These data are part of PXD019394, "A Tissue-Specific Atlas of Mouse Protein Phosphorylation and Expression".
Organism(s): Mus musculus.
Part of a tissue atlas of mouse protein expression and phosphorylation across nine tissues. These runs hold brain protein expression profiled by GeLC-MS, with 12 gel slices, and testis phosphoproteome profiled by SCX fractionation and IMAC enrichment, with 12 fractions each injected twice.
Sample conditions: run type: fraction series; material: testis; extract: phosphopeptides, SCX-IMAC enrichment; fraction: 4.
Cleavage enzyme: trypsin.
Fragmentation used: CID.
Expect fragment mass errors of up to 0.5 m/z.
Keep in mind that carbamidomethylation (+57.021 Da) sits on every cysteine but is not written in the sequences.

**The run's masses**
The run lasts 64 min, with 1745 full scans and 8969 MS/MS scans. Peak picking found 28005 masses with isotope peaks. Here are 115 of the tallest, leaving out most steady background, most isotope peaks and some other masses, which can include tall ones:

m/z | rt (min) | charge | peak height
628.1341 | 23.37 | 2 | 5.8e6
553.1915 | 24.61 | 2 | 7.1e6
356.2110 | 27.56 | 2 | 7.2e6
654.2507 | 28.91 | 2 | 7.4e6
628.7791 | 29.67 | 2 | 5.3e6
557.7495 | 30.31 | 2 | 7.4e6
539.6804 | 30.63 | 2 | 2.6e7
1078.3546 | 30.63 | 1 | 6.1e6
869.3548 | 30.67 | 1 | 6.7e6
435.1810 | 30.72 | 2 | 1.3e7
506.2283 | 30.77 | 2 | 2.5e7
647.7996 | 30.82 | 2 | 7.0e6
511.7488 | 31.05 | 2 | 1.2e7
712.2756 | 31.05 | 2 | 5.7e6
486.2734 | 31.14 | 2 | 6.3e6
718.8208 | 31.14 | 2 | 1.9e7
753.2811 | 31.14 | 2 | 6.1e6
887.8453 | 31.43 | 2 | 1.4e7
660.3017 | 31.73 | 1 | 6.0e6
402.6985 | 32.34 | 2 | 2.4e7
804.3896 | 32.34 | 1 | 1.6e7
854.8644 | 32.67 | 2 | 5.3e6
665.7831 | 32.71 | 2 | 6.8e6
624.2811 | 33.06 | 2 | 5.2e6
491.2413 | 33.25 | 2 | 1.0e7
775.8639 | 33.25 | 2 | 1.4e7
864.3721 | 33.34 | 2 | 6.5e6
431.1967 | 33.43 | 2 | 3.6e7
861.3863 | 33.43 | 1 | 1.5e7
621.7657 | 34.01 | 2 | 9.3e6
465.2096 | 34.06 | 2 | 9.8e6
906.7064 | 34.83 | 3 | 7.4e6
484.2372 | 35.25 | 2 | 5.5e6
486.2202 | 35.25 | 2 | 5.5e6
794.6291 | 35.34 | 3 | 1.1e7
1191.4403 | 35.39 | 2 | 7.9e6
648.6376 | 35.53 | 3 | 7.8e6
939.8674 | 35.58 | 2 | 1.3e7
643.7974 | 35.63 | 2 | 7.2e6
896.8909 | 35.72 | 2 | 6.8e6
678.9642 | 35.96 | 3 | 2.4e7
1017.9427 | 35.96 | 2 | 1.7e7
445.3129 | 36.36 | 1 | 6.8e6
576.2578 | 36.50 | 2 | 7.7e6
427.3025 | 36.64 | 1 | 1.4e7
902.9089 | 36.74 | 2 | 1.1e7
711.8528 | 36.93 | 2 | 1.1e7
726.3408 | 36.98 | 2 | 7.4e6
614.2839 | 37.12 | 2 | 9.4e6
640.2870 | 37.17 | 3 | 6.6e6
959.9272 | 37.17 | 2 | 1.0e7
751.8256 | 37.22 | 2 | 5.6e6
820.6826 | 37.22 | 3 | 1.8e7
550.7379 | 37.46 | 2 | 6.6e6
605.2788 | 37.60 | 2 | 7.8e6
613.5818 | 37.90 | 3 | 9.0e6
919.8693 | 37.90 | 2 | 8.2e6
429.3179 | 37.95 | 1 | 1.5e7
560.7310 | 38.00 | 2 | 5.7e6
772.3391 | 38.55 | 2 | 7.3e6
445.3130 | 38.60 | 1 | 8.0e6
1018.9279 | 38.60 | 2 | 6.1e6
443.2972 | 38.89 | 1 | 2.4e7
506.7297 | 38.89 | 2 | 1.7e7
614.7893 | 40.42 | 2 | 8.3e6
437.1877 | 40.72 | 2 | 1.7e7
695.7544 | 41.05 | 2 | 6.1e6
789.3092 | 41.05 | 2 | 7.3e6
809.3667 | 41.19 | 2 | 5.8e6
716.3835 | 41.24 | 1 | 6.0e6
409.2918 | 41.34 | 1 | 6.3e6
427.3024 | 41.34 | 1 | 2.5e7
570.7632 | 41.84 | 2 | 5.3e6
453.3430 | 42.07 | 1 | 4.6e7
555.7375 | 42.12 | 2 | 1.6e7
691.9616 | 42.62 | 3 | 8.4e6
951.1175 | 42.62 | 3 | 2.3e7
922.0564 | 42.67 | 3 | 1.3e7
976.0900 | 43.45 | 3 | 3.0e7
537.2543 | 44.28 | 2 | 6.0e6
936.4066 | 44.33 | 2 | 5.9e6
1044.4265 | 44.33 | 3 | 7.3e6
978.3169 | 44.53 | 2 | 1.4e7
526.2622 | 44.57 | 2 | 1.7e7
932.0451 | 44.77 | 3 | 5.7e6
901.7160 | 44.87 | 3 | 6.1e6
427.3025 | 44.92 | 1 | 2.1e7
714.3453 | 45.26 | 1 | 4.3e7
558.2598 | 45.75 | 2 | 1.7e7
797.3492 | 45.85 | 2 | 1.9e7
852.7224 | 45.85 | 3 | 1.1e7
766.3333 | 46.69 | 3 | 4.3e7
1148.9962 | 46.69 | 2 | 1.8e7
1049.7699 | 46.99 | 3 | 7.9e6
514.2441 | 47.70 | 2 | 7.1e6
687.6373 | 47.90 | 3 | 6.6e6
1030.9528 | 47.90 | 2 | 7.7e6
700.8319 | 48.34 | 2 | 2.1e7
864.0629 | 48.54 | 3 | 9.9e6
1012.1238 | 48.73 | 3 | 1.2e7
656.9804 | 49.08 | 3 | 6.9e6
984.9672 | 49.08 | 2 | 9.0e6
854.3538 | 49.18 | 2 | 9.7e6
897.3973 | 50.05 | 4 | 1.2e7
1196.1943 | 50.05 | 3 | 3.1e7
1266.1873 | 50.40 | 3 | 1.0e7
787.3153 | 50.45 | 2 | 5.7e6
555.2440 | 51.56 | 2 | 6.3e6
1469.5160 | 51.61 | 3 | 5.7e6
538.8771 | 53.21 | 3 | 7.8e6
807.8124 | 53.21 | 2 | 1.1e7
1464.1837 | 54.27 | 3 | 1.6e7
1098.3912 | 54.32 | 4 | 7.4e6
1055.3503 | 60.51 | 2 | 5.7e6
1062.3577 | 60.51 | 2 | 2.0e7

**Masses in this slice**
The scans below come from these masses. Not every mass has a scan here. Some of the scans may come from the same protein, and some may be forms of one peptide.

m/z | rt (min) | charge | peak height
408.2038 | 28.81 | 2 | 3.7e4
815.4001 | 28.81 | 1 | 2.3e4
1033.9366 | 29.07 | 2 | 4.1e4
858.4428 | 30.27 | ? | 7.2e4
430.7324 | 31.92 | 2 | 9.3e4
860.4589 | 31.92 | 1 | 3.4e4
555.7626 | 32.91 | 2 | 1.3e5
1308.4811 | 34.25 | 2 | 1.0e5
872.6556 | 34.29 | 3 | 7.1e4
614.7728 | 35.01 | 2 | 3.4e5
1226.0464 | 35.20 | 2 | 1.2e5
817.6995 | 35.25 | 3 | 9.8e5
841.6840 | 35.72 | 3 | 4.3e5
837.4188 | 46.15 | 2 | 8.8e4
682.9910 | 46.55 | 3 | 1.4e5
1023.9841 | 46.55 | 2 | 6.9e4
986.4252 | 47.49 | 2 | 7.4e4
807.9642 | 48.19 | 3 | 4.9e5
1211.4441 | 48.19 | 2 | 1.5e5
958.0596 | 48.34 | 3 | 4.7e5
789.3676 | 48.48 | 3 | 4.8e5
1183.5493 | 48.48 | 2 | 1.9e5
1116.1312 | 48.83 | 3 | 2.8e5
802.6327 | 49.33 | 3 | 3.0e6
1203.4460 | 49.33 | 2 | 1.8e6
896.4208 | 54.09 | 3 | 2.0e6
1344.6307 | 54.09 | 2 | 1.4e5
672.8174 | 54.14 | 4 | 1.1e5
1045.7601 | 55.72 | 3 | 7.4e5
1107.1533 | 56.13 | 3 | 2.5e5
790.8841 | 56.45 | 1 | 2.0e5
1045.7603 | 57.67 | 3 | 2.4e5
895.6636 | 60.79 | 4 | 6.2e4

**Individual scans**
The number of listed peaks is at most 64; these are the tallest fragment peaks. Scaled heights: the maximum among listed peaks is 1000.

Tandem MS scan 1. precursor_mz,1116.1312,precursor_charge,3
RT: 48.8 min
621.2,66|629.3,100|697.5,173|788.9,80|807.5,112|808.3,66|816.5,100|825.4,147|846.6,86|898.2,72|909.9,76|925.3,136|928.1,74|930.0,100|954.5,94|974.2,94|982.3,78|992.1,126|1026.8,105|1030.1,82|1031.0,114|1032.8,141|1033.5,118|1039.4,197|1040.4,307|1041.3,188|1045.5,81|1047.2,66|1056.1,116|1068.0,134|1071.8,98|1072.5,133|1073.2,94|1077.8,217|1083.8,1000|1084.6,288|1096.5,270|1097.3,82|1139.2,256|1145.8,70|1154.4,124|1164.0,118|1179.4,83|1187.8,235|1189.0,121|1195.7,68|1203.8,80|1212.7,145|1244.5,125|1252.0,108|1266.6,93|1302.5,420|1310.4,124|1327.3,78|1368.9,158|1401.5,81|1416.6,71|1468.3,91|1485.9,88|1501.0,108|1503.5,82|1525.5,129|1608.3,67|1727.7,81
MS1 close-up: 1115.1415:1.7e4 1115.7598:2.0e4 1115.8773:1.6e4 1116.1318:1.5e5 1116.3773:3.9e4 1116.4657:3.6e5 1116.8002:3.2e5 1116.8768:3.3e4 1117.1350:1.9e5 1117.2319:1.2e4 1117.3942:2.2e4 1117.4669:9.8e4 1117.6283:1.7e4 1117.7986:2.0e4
Proposed peptide: ADLDTLDTKGQES[+79.9663]SS[+79.9663]DQEQVDVESIDFSK (20%); alternatively ADLDTLDTKGQES[+79.9663]S[+79.9663]SDQEQVDVESIDFSK (20%); alternatively ADLDTLDTKGQESS[+79.9663]S[+79.9663]DQEQVDVESIDFSK (15%); alternatively ADLDTLDT[+79.9663]KGQESSS[+79.9663]DQEQVDVESIDFSK (10%)
Ions assigned under the best match: 629.3 is b6, 825.4 is y7, 898.2 is y16-H3PO4++, 992.1 is b18-H3PO4++, 1039.4 is y9, 1040.4 is b18++, 1056.1 is b19-H3PO4++, 1083.8 is prec-H3PO4+++, 1154.4 is b20++, 1187.8 is y20++, 1266.6 is y11, 1302.5 is y22++

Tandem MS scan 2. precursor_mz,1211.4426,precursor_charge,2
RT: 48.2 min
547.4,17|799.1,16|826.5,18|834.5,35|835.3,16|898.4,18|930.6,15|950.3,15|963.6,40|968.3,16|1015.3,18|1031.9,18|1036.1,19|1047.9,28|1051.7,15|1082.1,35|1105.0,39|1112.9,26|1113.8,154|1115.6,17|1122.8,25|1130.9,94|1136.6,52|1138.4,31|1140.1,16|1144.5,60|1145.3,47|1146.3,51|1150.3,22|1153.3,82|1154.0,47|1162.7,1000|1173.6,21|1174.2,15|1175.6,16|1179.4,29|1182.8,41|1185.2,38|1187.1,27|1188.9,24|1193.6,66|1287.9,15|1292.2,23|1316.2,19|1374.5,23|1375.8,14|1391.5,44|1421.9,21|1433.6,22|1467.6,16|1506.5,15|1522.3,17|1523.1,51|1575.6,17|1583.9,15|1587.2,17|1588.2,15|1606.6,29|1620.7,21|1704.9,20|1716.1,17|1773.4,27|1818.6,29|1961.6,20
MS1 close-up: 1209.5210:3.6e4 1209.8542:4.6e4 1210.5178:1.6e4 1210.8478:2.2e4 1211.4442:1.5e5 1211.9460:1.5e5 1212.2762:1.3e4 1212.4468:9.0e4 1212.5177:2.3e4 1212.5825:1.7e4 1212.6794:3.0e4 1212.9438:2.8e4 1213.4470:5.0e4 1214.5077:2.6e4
Proposed peptide: S[+79.9663]SM[+15.9949]SDDDVDS[+79.9663]EDELKMMIAK (45%); alternatively SS[+79.9663]M[+15.9949]SDDDVDS[+79.9663]EDELKMMIAK (25%); alternatively SSM[+15.9949]S[+79.9663]DDDVDS[+79.9663]EDELKMMIAK (15%)
Ions assigned under the best match: 834.5 is y7, 835.3 is b8-H3PO4, 950.3 is b9-H3PO4, 963.6 is y8, 1138.4 is b19++, 1162.7 is prec-H3PO4++, 1374.5 is y11, 1391.5 is y12-H3PO4, 1818.6 is y15

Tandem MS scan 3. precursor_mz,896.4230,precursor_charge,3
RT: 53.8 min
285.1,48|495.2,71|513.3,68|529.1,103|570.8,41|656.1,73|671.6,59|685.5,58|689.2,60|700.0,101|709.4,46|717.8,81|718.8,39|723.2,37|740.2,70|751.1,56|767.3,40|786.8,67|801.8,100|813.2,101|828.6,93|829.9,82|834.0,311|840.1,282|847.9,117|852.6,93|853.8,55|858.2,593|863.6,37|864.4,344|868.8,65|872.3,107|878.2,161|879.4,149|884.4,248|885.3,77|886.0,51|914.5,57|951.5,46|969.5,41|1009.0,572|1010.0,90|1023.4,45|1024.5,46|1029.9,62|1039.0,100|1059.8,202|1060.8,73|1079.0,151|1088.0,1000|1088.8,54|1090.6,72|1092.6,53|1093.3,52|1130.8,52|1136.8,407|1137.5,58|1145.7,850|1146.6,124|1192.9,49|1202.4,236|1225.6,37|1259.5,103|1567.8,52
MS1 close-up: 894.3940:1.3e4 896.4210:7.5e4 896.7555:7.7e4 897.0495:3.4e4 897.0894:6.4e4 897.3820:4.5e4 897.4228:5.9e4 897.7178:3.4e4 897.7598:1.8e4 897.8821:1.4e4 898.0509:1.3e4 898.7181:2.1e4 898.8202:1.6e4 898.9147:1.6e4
Proposed peptide: GLNLDGTPALSTLGGFS[+79.9663]PASKPSS[+79.9663]PR (55%); alternatively GLNLDGTPALSTLGGFS[+79.9663]PASKPS[+79.9663]SPR (10%); alternatively GLNLDGTPALSTLGGFS[+79.9663]PAS[+79.9663]KPSSPR (5%)
Ions assigned under the best match: 285.1 is b3, 495.2 is b5-H2O, 513.3 is b5, 656.1 is b14++, 717.8 is y13++, 801.8 is y23+++, 834.0 is y24-H2O+++, 840.1 is y24+++, 951.5 is y18-H2O++, 1009.0 is y19++, 1039.0 is y21-H3PO4++, 1059.8 is y20++, 1079.0 is y21-H2O++, 1088.0 is y21++, 1136.8 is y22-H2O++, 1145.7 is y22++, 1202.4 is y23++, 1259.5 is y24++

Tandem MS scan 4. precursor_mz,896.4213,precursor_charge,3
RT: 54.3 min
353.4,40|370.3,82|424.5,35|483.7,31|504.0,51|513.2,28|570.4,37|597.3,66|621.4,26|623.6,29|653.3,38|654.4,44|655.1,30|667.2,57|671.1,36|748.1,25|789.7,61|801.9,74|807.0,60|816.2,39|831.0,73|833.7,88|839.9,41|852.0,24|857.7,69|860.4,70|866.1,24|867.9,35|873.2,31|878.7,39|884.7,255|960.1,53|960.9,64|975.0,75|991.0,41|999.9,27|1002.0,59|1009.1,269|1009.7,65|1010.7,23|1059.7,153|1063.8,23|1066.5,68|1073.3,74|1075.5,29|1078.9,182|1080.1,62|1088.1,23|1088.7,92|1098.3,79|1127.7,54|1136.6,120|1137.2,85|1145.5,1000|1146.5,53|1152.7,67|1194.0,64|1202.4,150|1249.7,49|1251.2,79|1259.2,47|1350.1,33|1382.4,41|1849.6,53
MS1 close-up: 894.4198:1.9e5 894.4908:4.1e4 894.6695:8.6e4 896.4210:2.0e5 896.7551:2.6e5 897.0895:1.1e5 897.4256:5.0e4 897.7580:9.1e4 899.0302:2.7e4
Proposed peptide: GLNLDGTPALSTLGGFS[+79.9663]PASKPSS[+79.9663]PR (50%); alternatively GLNLDGTPALSTLGGFS[+79.9663]PASKPS[+79.9663]SPR (10%); alternatively GLNLDGTPALS[+79.9663]TLGGFSPASKPSS[+79.9663]PR (10%); alternatively GLNLDGTPALSTLGGFSPASKPS[+79.9663]S[+79.9663]PR (5%)
Ions assigned under the best match: 370.3 is a4, 513.2 is b5, 570.4 is b6, 654.4 is b7-NH3, 671.1 is b7, 833.7 is y24-H2O+++, 1009.1 is y19++, 1059.7 is y20++, 1075.5 is y10-H3PO4, 1078.9 is y21-H2O++, 1088.1 is y21++, 1136.6 is y22-H2O++, 1145.5 is y22++, 1202.4 is y23++, 1259.2 is y24++

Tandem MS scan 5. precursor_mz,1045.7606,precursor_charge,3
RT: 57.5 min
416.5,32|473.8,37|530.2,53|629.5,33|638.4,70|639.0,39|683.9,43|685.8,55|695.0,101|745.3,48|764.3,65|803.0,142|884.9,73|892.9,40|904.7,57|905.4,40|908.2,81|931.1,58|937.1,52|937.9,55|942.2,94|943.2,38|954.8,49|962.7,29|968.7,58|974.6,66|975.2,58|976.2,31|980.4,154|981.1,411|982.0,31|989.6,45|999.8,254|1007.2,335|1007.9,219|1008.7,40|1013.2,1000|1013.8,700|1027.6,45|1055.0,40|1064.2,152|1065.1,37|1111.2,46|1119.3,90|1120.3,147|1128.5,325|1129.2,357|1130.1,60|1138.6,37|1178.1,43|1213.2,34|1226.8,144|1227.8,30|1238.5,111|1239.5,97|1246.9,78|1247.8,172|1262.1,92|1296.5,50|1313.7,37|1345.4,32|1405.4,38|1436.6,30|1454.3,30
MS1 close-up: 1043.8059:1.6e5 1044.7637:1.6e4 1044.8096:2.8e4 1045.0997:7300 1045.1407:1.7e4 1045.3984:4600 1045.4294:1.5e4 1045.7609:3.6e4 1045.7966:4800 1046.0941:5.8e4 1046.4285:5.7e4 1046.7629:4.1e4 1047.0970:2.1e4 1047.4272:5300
Proposed peptide: LDSMS[+79.9663]S[+79.9663]VEEDDYDTLTDIDSDKNVIR (35%); alternatively LDS[+79.9663]MS[+79.9663]SVEEDDYDTLTDIDSDKNVIR (35%); alternatively LDS[+79.9663]MSS[+79.9663]VEEDDYDTLTDIDSDKNVIR (30%)
Ions assigned under the best match: 473.8 is y8++, 629.5 is y5, 638.4 is y11++, 695.0 is y12++, 803.0 is y14++, 908.2 is y23-H3PO4+++, 942.2 is y16++, 981.1 is b16++, 999.8 is y17++, 1013.2 is prec-H3PO4+++, 1064.2 is y18++, 1120.3 is b9-H2O or y19-NH3++, 1128.5 is y19++, 1178.1 is y20++, 1454.3 is y24++

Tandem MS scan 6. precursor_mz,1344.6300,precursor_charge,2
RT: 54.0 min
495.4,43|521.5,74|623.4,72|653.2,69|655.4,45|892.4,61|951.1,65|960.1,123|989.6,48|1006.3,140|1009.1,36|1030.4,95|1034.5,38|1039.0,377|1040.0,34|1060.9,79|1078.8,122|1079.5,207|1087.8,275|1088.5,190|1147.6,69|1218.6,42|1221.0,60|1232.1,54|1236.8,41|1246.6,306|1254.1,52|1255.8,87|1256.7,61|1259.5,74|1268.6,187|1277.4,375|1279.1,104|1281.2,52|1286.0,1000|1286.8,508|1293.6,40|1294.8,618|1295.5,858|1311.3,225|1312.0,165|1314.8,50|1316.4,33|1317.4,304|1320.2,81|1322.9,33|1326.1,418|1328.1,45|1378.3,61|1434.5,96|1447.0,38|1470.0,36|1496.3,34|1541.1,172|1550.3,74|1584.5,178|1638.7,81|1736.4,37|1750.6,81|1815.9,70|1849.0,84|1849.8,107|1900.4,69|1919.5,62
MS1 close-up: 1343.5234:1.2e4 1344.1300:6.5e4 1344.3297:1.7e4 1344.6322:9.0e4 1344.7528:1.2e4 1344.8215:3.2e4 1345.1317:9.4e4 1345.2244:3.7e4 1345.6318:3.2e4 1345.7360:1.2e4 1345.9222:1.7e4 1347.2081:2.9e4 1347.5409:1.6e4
Proposed peptide: GLNLDGTPALSTLGGFS[+79.9663]PASKPSS[+79.9663]PR with an M+1 precursor (75%); alternatively GLNLDGTPALSTLGGFS[+79.9663]PASKPS[+79.9663]SPR with an M+1 precursor (15%); alternatively GLNLDGTPALSTLGGFS[+79.9663]PAS[+79.9663]KPSSPR with an M+1 precursor (5%)
Ions assigned under the best match: 623.4 is y5, 892.4 is y8-NH3, 960.1 is y19-H3PO4++, 1006.3 is y9, 1009.1 is y19++, 1039.0 is y21-H3PO4++, 1087.8 is y21++, 1236.8 is b13-NH3, 1293.6 is b14-NH3, 1295.5 is prec-H3PO4++, 1320.2 is y11, 1434.5 is y13, 1750.6 is y17-H3PO4, 1849.0 is y17, 1849.8 is b19

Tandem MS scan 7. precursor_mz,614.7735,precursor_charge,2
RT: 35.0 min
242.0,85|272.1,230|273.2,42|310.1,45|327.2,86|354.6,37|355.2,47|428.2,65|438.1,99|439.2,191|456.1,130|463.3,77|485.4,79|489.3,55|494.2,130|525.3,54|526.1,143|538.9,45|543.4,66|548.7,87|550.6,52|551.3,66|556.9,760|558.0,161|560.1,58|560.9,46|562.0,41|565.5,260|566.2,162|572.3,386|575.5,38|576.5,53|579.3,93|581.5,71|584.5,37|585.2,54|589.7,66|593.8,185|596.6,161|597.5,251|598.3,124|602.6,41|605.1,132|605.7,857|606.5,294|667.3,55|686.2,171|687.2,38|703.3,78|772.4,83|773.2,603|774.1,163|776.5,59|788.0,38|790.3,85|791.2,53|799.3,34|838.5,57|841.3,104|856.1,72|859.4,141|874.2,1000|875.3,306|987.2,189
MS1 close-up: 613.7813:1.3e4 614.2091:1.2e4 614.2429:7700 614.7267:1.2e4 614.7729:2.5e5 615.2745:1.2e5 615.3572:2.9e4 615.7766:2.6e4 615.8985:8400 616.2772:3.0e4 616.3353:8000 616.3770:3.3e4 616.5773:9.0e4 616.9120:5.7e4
Proposed peptide: AGLLTSCSS[+79.9663]PR (98%)
Ions assigned: 242.0 is b3, 272.1 is y2, 327.2 is a4, 355.2 is b4, 438.1 is b5-H2O or y7++, 439.2 is y3, 456.1 is b5, 494.2 is y8++, 525.3 is b6-H2O, 526.1 is y4, 543.4 is b6, 550.6 is y9++, 579.3 is y10++, 605.7 is prec-H2O++, 686.2 is y5, 687.2 is y5 isotope, 703.3 is b7, 772.4 is b8-H2O, 773.2 is y6, 774.1 is y6 isotope, 790.3 is b8, 791.2 is b8 isotope, 859.4 is b9-H3PO4, 874.2 is y7, 875.3 is y7 isotope, 987.2 is y8

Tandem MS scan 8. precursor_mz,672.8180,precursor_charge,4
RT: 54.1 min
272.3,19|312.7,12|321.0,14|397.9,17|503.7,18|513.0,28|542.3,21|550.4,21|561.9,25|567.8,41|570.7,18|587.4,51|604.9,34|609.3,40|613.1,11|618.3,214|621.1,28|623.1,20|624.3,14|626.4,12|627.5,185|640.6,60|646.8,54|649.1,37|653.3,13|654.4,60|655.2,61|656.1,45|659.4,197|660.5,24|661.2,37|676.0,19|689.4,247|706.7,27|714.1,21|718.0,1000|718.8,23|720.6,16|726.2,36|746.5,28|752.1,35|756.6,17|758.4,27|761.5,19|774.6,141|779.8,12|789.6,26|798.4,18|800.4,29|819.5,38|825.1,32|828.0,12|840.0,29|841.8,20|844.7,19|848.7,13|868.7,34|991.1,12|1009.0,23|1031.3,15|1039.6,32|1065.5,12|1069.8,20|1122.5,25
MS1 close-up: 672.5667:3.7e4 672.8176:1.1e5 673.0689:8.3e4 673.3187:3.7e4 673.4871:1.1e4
Proposed peptide: GLNLDGTPALSTLGGFS[+79.9663]PASKPSS[+79.9663]PR with an M+1 precursor (75%); alternatively GLNLDGTPALSTLGGFS[+79.9663]PASKPS[+79.9663]SPR with an M+1 precursor (15%)
Ions assigned under the best match: 587.4 is y10++, 618.3 is b13-H2O++, 623.1 is y5, 627.5 is b13++, 654.4 is b7-NH3, 689.4 is y12++, 718.0 is y13++, 774.6 is y14++, 819.5 is y16-H3PO4++, 825.1 is y15++, 868.7 is y16++, 1009.0 is y19++, 1039.6 is b11, 1122.5 is b12-H2O

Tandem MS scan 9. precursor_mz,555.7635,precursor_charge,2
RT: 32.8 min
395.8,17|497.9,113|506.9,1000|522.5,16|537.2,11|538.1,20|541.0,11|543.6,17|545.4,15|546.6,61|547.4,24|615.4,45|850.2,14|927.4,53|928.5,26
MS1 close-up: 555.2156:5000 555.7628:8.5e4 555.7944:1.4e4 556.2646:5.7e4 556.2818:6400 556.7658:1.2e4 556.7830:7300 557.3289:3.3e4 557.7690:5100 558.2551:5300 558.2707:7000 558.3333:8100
Proposed peptide: no confident match

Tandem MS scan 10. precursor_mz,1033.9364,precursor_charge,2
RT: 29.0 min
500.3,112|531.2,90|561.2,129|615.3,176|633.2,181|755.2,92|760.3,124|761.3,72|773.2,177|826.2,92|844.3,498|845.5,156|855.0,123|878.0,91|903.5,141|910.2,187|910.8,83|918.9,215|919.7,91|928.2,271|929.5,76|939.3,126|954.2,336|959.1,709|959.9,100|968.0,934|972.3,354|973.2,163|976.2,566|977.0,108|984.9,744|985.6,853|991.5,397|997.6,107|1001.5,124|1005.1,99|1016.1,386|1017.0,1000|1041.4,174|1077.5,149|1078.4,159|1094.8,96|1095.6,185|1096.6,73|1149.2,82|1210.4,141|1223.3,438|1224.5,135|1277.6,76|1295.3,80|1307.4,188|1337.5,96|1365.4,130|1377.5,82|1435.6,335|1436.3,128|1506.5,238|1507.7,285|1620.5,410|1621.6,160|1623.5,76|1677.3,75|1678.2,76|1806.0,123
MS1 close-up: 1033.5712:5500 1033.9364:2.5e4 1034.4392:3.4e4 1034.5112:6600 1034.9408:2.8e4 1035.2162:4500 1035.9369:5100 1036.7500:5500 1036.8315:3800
Proposed peptide: GDVTAEEAAGAS[+79.9663]PAKANGQEN (99%)
Ions assigned: 561.2 is y5, 755.2 is b8-H2O, 760.3 is y7, 761.3 is y7 isotope, 773.2 is b8, 826.2 is b9-H2O, 844.3 is b9, 903.5 is b19++, 918.9 is b20-H3PO4++, 928.2 is y9, 954.2 is b11-H2O, 968.0 is b20++, 972.3 is b11, 973.2 is b11 isotope, 984.9 is prec-H3PO4++, 1041.4 is b12-H3PO4, 1223.3 is y12, 1224.5 is y12 isotope, 1277.6 is y13-NH3, 1307.4 is b14, 1337.5 is b15-H3PO4, 1365.4 is y14, 1435.6 is b15, 1506.5 is b16, 1620.5 is b17, 1621.6 is b17 isotope, 1623.5 is y16

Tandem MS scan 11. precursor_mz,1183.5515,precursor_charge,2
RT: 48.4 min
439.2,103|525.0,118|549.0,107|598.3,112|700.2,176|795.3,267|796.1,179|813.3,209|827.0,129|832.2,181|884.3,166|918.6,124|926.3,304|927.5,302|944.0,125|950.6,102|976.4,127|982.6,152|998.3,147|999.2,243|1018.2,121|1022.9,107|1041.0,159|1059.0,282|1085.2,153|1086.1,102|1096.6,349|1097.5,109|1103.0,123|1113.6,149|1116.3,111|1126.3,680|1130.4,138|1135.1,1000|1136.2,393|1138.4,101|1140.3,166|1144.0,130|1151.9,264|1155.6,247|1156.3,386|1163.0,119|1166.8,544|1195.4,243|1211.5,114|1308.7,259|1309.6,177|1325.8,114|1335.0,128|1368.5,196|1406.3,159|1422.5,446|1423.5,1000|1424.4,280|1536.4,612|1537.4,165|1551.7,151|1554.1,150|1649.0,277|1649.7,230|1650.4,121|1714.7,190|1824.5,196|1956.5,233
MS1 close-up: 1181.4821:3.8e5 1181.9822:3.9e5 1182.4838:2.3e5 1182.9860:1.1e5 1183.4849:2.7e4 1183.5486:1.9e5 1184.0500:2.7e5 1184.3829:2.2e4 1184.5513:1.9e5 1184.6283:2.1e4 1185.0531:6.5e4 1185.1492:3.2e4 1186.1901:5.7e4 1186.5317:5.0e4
Proposed peptide: SASACQILINNPVNACELS[+79.9663]PK (98%)
Ions assigned: 549.0 is y10-H3PO4++, 700.2 is b7-H2O, 795.3 is y6-H2O, 813.3 is y6, 884.3 is y7, 998.3 is y8, 1096.6 is y10-H3PO4, 1140.3 is y20++, 1155.6 is b11-NH3, 1308.7 is y11, 1309.6 is y11 isotope, 1368.5 is b13, 1422.5 is y12, 1649.0 is y14

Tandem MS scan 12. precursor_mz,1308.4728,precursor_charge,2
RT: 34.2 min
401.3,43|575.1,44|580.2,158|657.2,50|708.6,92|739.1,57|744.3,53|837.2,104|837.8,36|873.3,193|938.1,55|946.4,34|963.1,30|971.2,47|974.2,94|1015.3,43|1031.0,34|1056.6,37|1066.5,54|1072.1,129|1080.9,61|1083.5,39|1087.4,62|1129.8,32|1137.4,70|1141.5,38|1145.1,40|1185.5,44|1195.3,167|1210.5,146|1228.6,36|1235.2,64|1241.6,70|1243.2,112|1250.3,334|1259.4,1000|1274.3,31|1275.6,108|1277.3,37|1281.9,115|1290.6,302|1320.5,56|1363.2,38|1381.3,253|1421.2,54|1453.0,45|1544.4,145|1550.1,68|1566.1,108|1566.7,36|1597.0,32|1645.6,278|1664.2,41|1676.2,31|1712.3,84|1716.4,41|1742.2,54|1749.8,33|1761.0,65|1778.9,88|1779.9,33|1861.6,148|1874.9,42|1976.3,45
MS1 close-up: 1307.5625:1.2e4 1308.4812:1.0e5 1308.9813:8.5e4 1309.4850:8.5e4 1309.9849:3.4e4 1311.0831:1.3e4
Proposed peptide: VEEDS[+79.9663]DSETYGEENDEQGNFSR (85%); alternatively VEEDSDS[+79.9663]ETYGEENDEQGNFSR (5%)
Ions assigned under the best match: 580.2 is y5, 657.2 is b6-H3PO4, 744.3 is b7-H3PO4, 837.2 is y7, 873.3 is b8-H3PO4, 971.2 is b8, 974.2 is b9-H3PO4, 1066.5 is y9, 1072.1 is b9, 1080.9 is y19-H3PO4++, 1129.8 is y19++, 1137.4 is b10-H3PO4, 1195.3 is y10, 1235.2 is b10, 1250.3 is y21-H2O++, 1259.4 is prec-H3PO4++, 1274.3 is b11-H2O, 1381.3 is y12, 1421.2 is b12, 1544.4 is y13, 1645.6 is y14, 1664.2 is b14, 1861.6 is y16

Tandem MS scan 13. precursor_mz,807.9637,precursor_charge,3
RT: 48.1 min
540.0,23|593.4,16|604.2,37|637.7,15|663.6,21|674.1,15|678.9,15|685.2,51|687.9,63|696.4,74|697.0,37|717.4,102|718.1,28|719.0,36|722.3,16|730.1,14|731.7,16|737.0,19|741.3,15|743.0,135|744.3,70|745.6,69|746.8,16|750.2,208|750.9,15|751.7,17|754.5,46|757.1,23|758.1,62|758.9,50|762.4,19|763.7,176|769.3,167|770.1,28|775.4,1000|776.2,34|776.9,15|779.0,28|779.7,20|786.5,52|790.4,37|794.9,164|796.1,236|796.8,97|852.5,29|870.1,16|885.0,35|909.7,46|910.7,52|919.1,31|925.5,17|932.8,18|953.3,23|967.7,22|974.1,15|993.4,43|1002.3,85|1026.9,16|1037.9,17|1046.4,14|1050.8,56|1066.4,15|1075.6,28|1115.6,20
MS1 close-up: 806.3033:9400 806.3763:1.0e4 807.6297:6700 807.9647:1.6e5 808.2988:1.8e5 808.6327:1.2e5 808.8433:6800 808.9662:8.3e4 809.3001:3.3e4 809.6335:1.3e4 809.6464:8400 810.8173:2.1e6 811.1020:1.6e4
Proposed peptide: SSM[+15.9949]S[+79.9663]DDDVDS[+79.9663]EDELKMMIAK (70%); alternatively S[+79.9663]SM[+15.9949]SDDDVDS[+79.9663]EDELKMMIAK (15%); alternatively SS[+79.9663]M[+15.9949]SDDDVDS[+79.9663]EDELKMMIAK (15%)
Ions assigned under the best match: 604.2 is b5, 687.9 is y11++, 696.4 is y12-H3PO4++, 717.4 is y18-H3PO4+++, 719.0 is b6, 750.2 is y18+++, 775.4 is prec-H3PO4+++, 794.9 is y13++ or b13++, 852.5 is y14++, 1002.3 is y17-H3PO4++, 1075.6 is y18-H3PO4++

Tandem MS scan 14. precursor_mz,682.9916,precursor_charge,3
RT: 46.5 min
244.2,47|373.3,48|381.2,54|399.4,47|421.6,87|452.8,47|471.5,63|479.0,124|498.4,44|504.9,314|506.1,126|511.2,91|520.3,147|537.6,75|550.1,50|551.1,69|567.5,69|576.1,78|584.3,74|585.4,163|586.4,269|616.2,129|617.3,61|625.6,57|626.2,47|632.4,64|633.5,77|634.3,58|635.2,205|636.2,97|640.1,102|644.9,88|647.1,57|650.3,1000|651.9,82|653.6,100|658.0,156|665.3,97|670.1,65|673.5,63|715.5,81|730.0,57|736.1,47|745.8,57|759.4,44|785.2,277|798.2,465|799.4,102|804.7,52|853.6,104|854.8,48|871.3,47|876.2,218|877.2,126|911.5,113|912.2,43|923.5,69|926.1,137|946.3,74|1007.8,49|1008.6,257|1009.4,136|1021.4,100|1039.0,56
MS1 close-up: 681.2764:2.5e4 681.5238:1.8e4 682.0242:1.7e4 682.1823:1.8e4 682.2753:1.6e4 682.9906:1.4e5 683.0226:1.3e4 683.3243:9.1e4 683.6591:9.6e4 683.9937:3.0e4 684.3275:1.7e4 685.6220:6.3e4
Proposed peptide: VPDS[+79.9663]PATKYPIYPLT[+79.9663]PK (98%)
Ions assigned: 244.2 is y2, 381.2 is b4-H3PO4, 471.5 is b9-H3PO4++, 479.0 is b4, 504.9 is y8++, 511.2 is b9-H2O++, 586.4 is y9++, 616.2 is b11-H2O++, 635.2 is y5, 636.2 is y5 isotope, 647.1 is b6, 651.9 is y11-H3PO4++, 658.0 is b12-H3PO4++, 785.2 is y13++, 798.2 is y6, 799.4 is y6 isotope, 853.6 is b15-H3PO4++, 876.2 is b8, 877.2 is b8 isotope, 911.5 is y7, 926.1 is y15++, 1008.6 is y8, 1009.4 is y8 isotope, 1021.4 is b9-H2O

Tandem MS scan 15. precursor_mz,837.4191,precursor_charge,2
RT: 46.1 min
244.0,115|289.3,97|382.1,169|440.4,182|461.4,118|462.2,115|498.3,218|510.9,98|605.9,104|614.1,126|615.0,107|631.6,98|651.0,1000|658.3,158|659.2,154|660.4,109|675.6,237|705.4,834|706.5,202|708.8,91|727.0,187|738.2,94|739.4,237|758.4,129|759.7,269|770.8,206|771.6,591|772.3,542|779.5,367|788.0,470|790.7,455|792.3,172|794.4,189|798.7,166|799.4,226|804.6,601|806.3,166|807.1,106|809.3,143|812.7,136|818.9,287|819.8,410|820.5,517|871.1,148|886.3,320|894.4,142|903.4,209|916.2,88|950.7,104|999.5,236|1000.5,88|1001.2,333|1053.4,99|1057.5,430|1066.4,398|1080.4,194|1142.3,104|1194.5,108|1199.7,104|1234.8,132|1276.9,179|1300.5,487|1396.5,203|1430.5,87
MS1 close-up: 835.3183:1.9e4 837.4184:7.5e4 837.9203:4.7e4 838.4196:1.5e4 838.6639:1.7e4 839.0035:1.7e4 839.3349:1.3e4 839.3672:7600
Proposed peptide: QSGTPGFLT[+79.9663]PPAPVPK (99%)
Ions assigned: 244.0 is y2, 440.4 is y4, 510.9 is b6-NH3 or y5, 651.0 is y12++, 658.3 is b7-NH3, 705.4 is y7, 706.5 is y7 isotope, 788.0 is prec-H3PO4++, 886.3 is y8, 999.5 is y9, 1000.5 is y9 isotope, 1066.4 is b10, 1300.5 is y12, 1430.5 is b14

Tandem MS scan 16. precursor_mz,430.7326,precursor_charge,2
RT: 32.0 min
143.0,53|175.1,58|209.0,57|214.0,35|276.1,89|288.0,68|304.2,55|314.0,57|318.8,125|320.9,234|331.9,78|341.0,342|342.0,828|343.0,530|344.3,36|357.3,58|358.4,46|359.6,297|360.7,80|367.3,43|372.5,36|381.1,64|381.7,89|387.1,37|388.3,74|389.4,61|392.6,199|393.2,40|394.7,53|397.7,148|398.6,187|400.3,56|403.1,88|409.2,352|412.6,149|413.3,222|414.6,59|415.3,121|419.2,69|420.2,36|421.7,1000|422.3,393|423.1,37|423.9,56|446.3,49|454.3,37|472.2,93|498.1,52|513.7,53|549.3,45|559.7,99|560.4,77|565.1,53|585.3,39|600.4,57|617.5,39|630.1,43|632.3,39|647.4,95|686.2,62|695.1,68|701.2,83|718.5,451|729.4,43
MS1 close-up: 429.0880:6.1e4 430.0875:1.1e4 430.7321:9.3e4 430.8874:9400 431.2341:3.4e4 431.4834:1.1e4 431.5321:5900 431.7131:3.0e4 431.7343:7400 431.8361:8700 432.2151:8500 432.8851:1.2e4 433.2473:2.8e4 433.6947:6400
Proposed peptide: [+43.0058]-VANSGITR (90%)
Ions assigned: 143.0 is b1, 175.1 is y1, 276.1 is y2, 359.6 is y7++, 415.3 is b4, 421.7 is prec-H2O++, 446.3 is y4, 472.2 is b5, 585.3 is b6, 647.4 is y6, 718.5 is y7

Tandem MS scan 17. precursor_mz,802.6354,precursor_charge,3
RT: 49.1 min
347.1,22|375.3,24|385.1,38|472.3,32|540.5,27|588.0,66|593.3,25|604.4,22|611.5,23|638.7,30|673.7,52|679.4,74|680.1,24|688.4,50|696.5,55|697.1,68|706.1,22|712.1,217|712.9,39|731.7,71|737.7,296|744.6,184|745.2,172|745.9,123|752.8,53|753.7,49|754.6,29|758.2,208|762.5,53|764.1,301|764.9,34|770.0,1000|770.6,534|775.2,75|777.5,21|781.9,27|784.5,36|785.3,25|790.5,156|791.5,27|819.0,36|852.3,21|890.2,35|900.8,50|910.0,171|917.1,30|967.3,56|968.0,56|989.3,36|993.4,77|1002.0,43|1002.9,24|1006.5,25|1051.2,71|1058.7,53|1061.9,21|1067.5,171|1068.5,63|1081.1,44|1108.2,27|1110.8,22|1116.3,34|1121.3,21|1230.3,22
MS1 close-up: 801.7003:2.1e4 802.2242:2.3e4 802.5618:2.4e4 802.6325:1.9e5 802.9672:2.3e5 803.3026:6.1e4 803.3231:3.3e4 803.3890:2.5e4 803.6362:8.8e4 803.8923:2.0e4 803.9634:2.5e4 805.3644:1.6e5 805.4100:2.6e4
Proposed peptide: SSMS[+79.9663]DDDVDS[+79.9663]EDELKMMIAK (95%)
Ions assigned: 375.3 is b4-H3PO4, 588.0 is b5, 593.3 is y5, 604.4 is y10++, 696.5 is y12-H3PO4++, 712.1 is y18-H3PO4+++, 737.7 is b13-H3PO4++, 770.0 is prec-H3PO4+++, 910.0 is y15++, 917.1 is b8, 989.3 is b17-H3PO4++, 1002.0 is y17-H3PO4++, 1067.5 is y18-H3PO4++, 1230.3 is b11-H3PO4

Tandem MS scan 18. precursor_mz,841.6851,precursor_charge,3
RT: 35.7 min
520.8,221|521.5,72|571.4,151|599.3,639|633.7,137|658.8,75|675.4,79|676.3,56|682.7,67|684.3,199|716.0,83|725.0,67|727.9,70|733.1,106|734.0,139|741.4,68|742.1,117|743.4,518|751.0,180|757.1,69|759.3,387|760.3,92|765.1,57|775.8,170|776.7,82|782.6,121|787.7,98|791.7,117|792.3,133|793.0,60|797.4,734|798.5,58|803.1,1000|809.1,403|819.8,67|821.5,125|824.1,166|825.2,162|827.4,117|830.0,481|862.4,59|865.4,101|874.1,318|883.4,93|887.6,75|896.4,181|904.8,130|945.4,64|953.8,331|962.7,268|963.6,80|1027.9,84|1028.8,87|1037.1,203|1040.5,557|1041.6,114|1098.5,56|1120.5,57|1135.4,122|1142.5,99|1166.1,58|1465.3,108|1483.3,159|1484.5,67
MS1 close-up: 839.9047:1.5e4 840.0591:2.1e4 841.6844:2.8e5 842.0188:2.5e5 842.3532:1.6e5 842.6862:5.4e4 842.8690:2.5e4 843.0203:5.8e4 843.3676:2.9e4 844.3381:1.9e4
Proposed peptide: SS[+79.9663]PVNNHSS[+79.9663]PSQTPALCPPETR (45%); alternatively SS[+79.9663]PVNNHS[+79.9663]SPSQTPALCPPETR (10%); alternatively SS[+79.9663]PVNNHSSPS[+79.9663]QTPALCPPETR (10%); alternatively S[+79.9663]SPVNNHSS[+79.9663]PSQTPALCPPETR (5%)
Ions assigned under the best match: 520.8 is y9++, 571.4 is y10++, 599.3 is y5, 682.7 is b12-H2O++, 757.1 is y20+++, 759.3 is y6, 760.3 is y6 isotope, 809.1 is prec-H3PO4+++, 874.1 is y16-H3PO4++ or b16-H2O++, 953.8 is b17-H2O++, 962.7 is b18-H3PO4++ or b17++, 1027.9 is y18-H2O++, 1037.1 is y18++, 1040.5 is y9, 1041.6 is y9 isotope, 1135.4 is y20++, 1166.1 is b21-H2O++, 1483.3 is b13, 1484.5 is b13 isotope

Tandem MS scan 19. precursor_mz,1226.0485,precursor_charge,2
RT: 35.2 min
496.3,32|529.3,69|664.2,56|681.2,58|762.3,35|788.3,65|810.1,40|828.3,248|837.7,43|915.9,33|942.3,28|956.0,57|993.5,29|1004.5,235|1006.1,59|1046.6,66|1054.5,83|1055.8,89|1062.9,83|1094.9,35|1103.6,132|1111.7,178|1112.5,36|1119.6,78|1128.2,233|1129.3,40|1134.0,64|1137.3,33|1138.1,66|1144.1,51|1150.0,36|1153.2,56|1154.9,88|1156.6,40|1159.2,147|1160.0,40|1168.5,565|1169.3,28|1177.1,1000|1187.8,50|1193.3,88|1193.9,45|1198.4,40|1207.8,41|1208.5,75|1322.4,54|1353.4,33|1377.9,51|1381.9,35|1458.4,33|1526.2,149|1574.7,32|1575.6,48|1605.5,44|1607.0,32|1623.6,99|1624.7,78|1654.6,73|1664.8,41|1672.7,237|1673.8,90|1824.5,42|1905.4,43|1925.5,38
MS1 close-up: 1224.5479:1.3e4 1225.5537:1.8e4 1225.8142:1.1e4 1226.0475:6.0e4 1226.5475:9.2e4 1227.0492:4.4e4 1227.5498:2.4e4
Proposed peptide: LDNTPAS[+79.9663]PPRS[+79.9663]PTEPSDTPIAK (85%); alternatively LDNTPAS[+79.9663]PPRSPT[+79.9663]EPSDTPIAK (5%); alternatively LDNT[+79.9663]PASPPRS[+79.9663]PTEPSDTPIAK (5%)
Ions assigned under the best match: 529.3 is y5, 681.2 is b7-H3PO4, 762.3 is b7-NH3, 828.3 is y8, 1004.5 is y18++, 1006.1 is y19-H3PO4++, 1062.9 is y20-H3PO4++, 1111.7 is b10-H2O or y20++, 1177.1 is prec-H3PO4++, 1198.4 is b11-H3PO4, 1322.4 is y12, 1574.7 is y15-H3PO4, 1575.6 is y14, 1605.5 is b14-H2O, 1623.6 is b14, 1624.7 is b14 isotope, 1654.6 is y15-H2O, 1672.7 is y15, 1673.8 is y15 isotope, 1824.5 is b17-H3PO4

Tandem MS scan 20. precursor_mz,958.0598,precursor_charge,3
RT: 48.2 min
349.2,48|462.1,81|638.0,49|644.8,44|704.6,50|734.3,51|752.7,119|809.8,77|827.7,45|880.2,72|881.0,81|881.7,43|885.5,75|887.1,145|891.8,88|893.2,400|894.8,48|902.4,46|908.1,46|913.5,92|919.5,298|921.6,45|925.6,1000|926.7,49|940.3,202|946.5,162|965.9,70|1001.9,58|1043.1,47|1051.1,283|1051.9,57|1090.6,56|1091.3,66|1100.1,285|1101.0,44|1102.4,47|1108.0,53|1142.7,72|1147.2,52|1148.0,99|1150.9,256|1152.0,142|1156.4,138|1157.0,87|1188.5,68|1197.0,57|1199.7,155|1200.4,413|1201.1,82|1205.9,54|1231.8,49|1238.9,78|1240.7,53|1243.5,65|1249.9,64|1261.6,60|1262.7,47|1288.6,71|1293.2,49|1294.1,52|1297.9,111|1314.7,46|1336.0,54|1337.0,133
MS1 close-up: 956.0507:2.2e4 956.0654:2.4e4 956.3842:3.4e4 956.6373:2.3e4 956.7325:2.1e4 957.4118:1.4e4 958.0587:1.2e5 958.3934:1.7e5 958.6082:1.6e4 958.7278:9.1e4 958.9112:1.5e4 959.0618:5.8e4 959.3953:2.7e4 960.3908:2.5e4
Proposed peptide: LSSSVSLGNNHEYDS[+79.9663]S[+79.9663]DTDEIIAMK (30%); alternatively LSSSVSLGNNHEYDS[+79.9663]SDT[+79.9663]DEIIAMK (25%); alternatively LSSSVSLGNNHEYDSS[+79.9663]DT[+79.9663]DEIIAMK (20%); alternatively LSSSVSLGNNHEY[+79.9663]DS[+79.9663]SDTDEIIAMK (10%)
Ions assigned under the best match: 349.2 is y3, 462.1 is y4, 704.6 is y6, 752.7 is b14++, 902.4 is y8-H2O, 919.5 is b16++, 925.6 is prec-H3PO4+++, 1051.1 is y18-H3PO4++, 1100.1 is y18++, 1150.9 is y20-H3PO4++, 1156.4 is y19++, 1200.4 is y20++, 1205.9 is b21++, 1293.2 is y22++, 1297.9 is b23++, 1314.7 is b24-H3PO4++, 1337.0 is y23++

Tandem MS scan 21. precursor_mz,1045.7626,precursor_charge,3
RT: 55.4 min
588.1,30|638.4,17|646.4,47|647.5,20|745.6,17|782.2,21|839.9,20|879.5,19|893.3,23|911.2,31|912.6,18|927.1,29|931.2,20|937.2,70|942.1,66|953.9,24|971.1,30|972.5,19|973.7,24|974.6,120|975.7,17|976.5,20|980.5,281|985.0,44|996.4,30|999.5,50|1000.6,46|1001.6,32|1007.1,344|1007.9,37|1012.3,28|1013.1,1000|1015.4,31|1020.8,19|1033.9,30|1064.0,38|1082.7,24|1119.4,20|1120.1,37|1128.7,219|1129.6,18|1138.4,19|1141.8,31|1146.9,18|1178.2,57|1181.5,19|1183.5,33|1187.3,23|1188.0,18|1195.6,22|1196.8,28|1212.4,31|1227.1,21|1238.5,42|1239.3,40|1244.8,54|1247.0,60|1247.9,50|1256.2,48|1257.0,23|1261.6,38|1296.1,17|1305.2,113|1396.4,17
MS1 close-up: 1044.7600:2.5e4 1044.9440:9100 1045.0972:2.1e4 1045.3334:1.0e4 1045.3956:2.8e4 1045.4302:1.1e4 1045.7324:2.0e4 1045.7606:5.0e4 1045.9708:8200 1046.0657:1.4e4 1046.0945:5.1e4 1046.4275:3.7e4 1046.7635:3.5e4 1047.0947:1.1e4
Proposed peptide: LDS[+79.9663]MSS[+79.9663]VEEDDYDTLTDIDSDKNVIR (50%); alternatively LDSMS[+79.9663]S[+79.9663]VEEDDYDTLTDIDSDKNVIR (30%); alternatively LDS[+79.9663]MS[+79.9663]SVEEDDYDTLTDIDSDKNVIR (10%)
Ions assigned under the best match: 782.2 is b7-H3PO4, 942.1 is y16++, 999.5 is y17++, 1013.1 is prec-H3PO4+++, 1064.0 is y18++, 1128.7 is y19++, 1178.2 is y20++, 1256.2 is y22-H3PO4++, 1261.6 is y21++, 1305.2 is y22++

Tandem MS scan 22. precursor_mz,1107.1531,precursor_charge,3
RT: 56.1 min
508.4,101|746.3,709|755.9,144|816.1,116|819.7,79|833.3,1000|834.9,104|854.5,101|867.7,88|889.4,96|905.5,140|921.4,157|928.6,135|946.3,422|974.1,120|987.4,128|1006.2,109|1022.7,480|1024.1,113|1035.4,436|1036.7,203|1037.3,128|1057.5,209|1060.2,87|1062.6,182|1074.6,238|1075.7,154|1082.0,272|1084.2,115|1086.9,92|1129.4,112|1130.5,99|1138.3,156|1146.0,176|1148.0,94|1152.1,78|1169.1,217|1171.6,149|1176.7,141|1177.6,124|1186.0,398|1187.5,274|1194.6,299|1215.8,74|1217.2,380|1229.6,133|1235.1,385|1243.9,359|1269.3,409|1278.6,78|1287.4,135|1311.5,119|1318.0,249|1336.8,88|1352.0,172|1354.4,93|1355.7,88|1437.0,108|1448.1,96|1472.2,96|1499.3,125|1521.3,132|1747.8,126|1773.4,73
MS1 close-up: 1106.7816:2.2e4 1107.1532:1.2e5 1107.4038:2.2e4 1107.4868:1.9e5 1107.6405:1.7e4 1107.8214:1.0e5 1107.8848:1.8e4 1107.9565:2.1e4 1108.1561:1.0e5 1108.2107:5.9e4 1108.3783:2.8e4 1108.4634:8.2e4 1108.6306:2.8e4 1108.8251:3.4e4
Proposed peptide: LLGSS[+79.9663]DDLSS[+79.9663]DSEGHIAEESALLSPQQAFR (15%); alternatively LLGS[+79.9663]SDDLSS[+79.9663]DSEGHIAEESALLSPQQAFR (15%); alternatively LLGSS[+79.9663]DDLSSDS[+79.9663]EGHIAEESALLSPQQAFR (15%); alternatively LLGS[+79.9663]SDDLSSDS[+79.9663]EGHIAEESALLSPQQAFR (10%)
Ions assigned under the best match: 746.3 is y6, 833.3 is y7, 946.3 is y8, 987.4 is b18++, 1035.4 is y19++, 1037.3 is b10-H3PO4, 1074.6 is prec-H3PO4+++, 1082.0 is b21-H3PO4++, 1138.3 is b22-H3PO4++, 1152.1 is b11-H3PO4, 1176.7 is y21++, 1187.5 is b22++, 1217.2 is y11, 1235.1 is b23-H2O++, 1243.9 is b23++, 1278.6 is b24-H2O++, 1287.4 is b24++ or b25-H3PO4++, 1499.3 is b28++, 1773.4 is b16

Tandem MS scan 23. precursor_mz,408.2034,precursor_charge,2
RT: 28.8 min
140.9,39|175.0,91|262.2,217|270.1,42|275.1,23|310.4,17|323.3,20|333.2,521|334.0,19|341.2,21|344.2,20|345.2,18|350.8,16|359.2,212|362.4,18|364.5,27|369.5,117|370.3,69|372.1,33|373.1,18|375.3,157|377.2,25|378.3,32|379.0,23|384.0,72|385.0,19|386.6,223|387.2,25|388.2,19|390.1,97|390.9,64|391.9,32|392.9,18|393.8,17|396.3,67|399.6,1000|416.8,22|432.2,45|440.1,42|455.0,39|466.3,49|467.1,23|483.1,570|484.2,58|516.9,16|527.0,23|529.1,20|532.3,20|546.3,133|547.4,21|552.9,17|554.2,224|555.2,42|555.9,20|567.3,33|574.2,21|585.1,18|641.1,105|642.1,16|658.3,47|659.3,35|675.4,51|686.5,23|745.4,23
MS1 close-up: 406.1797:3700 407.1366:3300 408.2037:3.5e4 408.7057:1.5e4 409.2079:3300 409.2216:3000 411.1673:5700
Proposed peptide: [+43.0058]-PENVASR (90%)
Ions assigned: 140.9 is b1, 175.0 is y1, 262.2 is y2, 270.1 is b2, 333.2 is y3, 384.0 is b3, 385.0 is b3 isotope, 399.6 is prec-H2O++, 432.2 is y4, 466.3 is b4-NH3, 483.1 is b4, 484.2 is b4 isotope, 546.3 is y5, 547.4 is y5 isotope, 554.2 is b5, 555.2 is b5 isotope, 641.1 is b6, 642.1 is b6 isotope, 658.3 is y6-NH3, 675.4 is y6

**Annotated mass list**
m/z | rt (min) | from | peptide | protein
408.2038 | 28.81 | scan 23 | [+43.0058]-PENVASR | Cct4
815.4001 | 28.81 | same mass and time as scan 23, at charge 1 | [+43.0058]-PENVASR | Cct4
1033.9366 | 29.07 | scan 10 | GDVTAEEAAGAS[+79.9663]PAKANGQEN | Marcksl1
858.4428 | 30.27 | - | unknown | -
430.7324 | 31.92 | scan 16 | [+43.0058]-VANSGITR | Cct4
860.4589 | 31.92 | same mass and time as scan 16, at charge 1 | [+43.0058]-VANSGITR | Cct4
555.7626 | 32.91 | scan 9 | unknown | -
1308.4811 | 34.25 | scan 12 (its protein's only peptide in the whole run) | VEEDS[+79.9663]DSETYGEENDEQGNFSR (site uncertain) | Aven (rests on one peptide)
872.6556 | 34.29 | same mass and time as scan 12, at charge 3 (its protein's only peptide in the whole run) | VEEDS[+79.9663]DSETYGEENDEQGNFSR (site uncertain) | Aven (rests on one peptide)
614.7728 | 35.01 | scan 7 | AGLLTSCSS[+79.9663]PR | Brca1
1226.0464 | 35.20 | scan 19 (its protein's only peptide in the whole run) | LDNTPAS[+79.9663]PPRS[+79.9663]PTEPSDTPIAK (site uncertain) | Tacc2 (rests on one peptide)
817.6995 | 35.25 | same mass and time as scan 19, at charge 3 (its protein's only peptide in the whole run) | LDNTPAS[+79.9663]PPRS[+79.9663]PTEPSDTPIAK (site uncertain) | Tacc2 (rests on one peptide)
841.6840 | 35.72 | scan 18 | SS[+79.9663]PVNNHSS[+79.9663]PSQTPALCPPETR (only a guess) | Cep170, if the peptide is right
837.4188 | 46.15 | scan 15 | QSGTPGFLT[+79.9663]PPAPVPK | Wnk1
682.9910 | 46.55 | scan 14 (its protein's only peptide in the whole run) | VPDS[+79.9663]PATKYPIYPLT[+79.9663]PK | Rev3l (rests on one peptide)
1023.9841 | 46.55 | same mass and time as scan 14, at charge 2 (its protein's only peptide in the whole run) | VPDS[+79.9663]PATKYPIYPLT[+79.9663]PK | Rev3l (rests on one peptide)
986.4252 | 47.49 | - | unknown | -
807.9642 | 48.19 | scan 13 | SSM[+15.9949]S[+79.9663]DDDVDS[+79.9663]EDELKMMIAK (site uncertain) | Nol8
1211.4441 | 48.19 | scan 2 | S[+79.9663]SM[+15.9949]SDDDVDS[+79.9663]EDELKMMIAK (site uncertain) | Nol8
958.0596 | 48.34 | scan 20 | LSSSVSLGNNHEYDS[+79.9663]S[+79.9663]DTDEIIAMK (site uncertain) | Nol8
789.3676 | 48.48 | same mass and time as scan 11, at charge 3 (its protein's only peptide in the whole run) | SASACQILINNPVNACELS[+79.9663]PK | Ccp110 (rests on one peptide)
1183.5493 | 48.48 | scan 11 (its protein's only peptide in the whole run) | SASACQILINNPVNACELS[+79.9663]PK | Ccp110 (rests on one peptide)
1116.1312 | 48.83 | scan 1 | ADLDTLDTKGQES[+79.9663]SS[+79.9663]DQEQVDVESIDFSK (only a guess) | Champ1, if the peptide is right
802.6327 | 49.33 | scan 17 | SSMS[+79.9663]DDDVDS[+79.9663]EDELKMMIAK | Nol8
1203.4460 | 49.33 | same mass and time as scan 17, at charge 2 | SSMS[+79.9663]DDDVDS[+79.9663]EDELKMMIAK | Nol8
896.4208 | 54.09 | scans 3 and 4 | GLNLDGTPALSTLGGFS[+79.9663]PASKPSS[+79.9663]PR (uncertain) | Ccnl1, if the peptide is right
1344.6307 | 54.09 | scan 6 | GLNLDGTPALSTLGGFS[+79.9663]PASKPSS[+79.9663]PR with an M+1 precursor (site uncertain) | Ccnl1
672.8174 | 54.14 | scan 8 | GLNLDGTPALSTLGGFS[+79.9663]PASKPSS[+79.9663]PR with an M+1 precursor (site uncertain) | Ccnl1
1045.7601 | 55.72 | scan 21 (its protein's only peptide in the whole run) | LDS[+79.9663]MSS[+79.9663]VEEDDYDTLTDIDSDKNVIR (site uncertain) | Sidt2 (rests on one peptide)
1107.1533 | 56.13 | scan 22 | LLGSS[+79.9663]DDLSS[+79.9663]DSEGHIAEESALLSPQQAFR (only a guess) | Tbc1d1, if the peptide is right
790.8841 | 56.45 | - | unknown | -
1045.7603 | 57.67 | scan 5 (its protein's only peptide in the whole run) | LDSMS[+79.9663]S[+79.9663]VEEDDYDTLTDIDSDKNVIR (site uncertain) | Sidt2 (rests on one peptide)
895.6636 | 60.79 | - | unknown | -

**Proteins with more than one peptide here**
- Scans 2, 13, 17 and 20: 2 peptides of Nucleolar protein 8 (Nol8, Q3UHX0). These scans cover residues 297-316 and 350-374 of its 1147 residues.
- Scans 16 and 23: 2 peptides of T-complex protein 1 subunit delta (Cct4, P80315). These scans cover residues 2-8 and 233-240 of its 539 residues.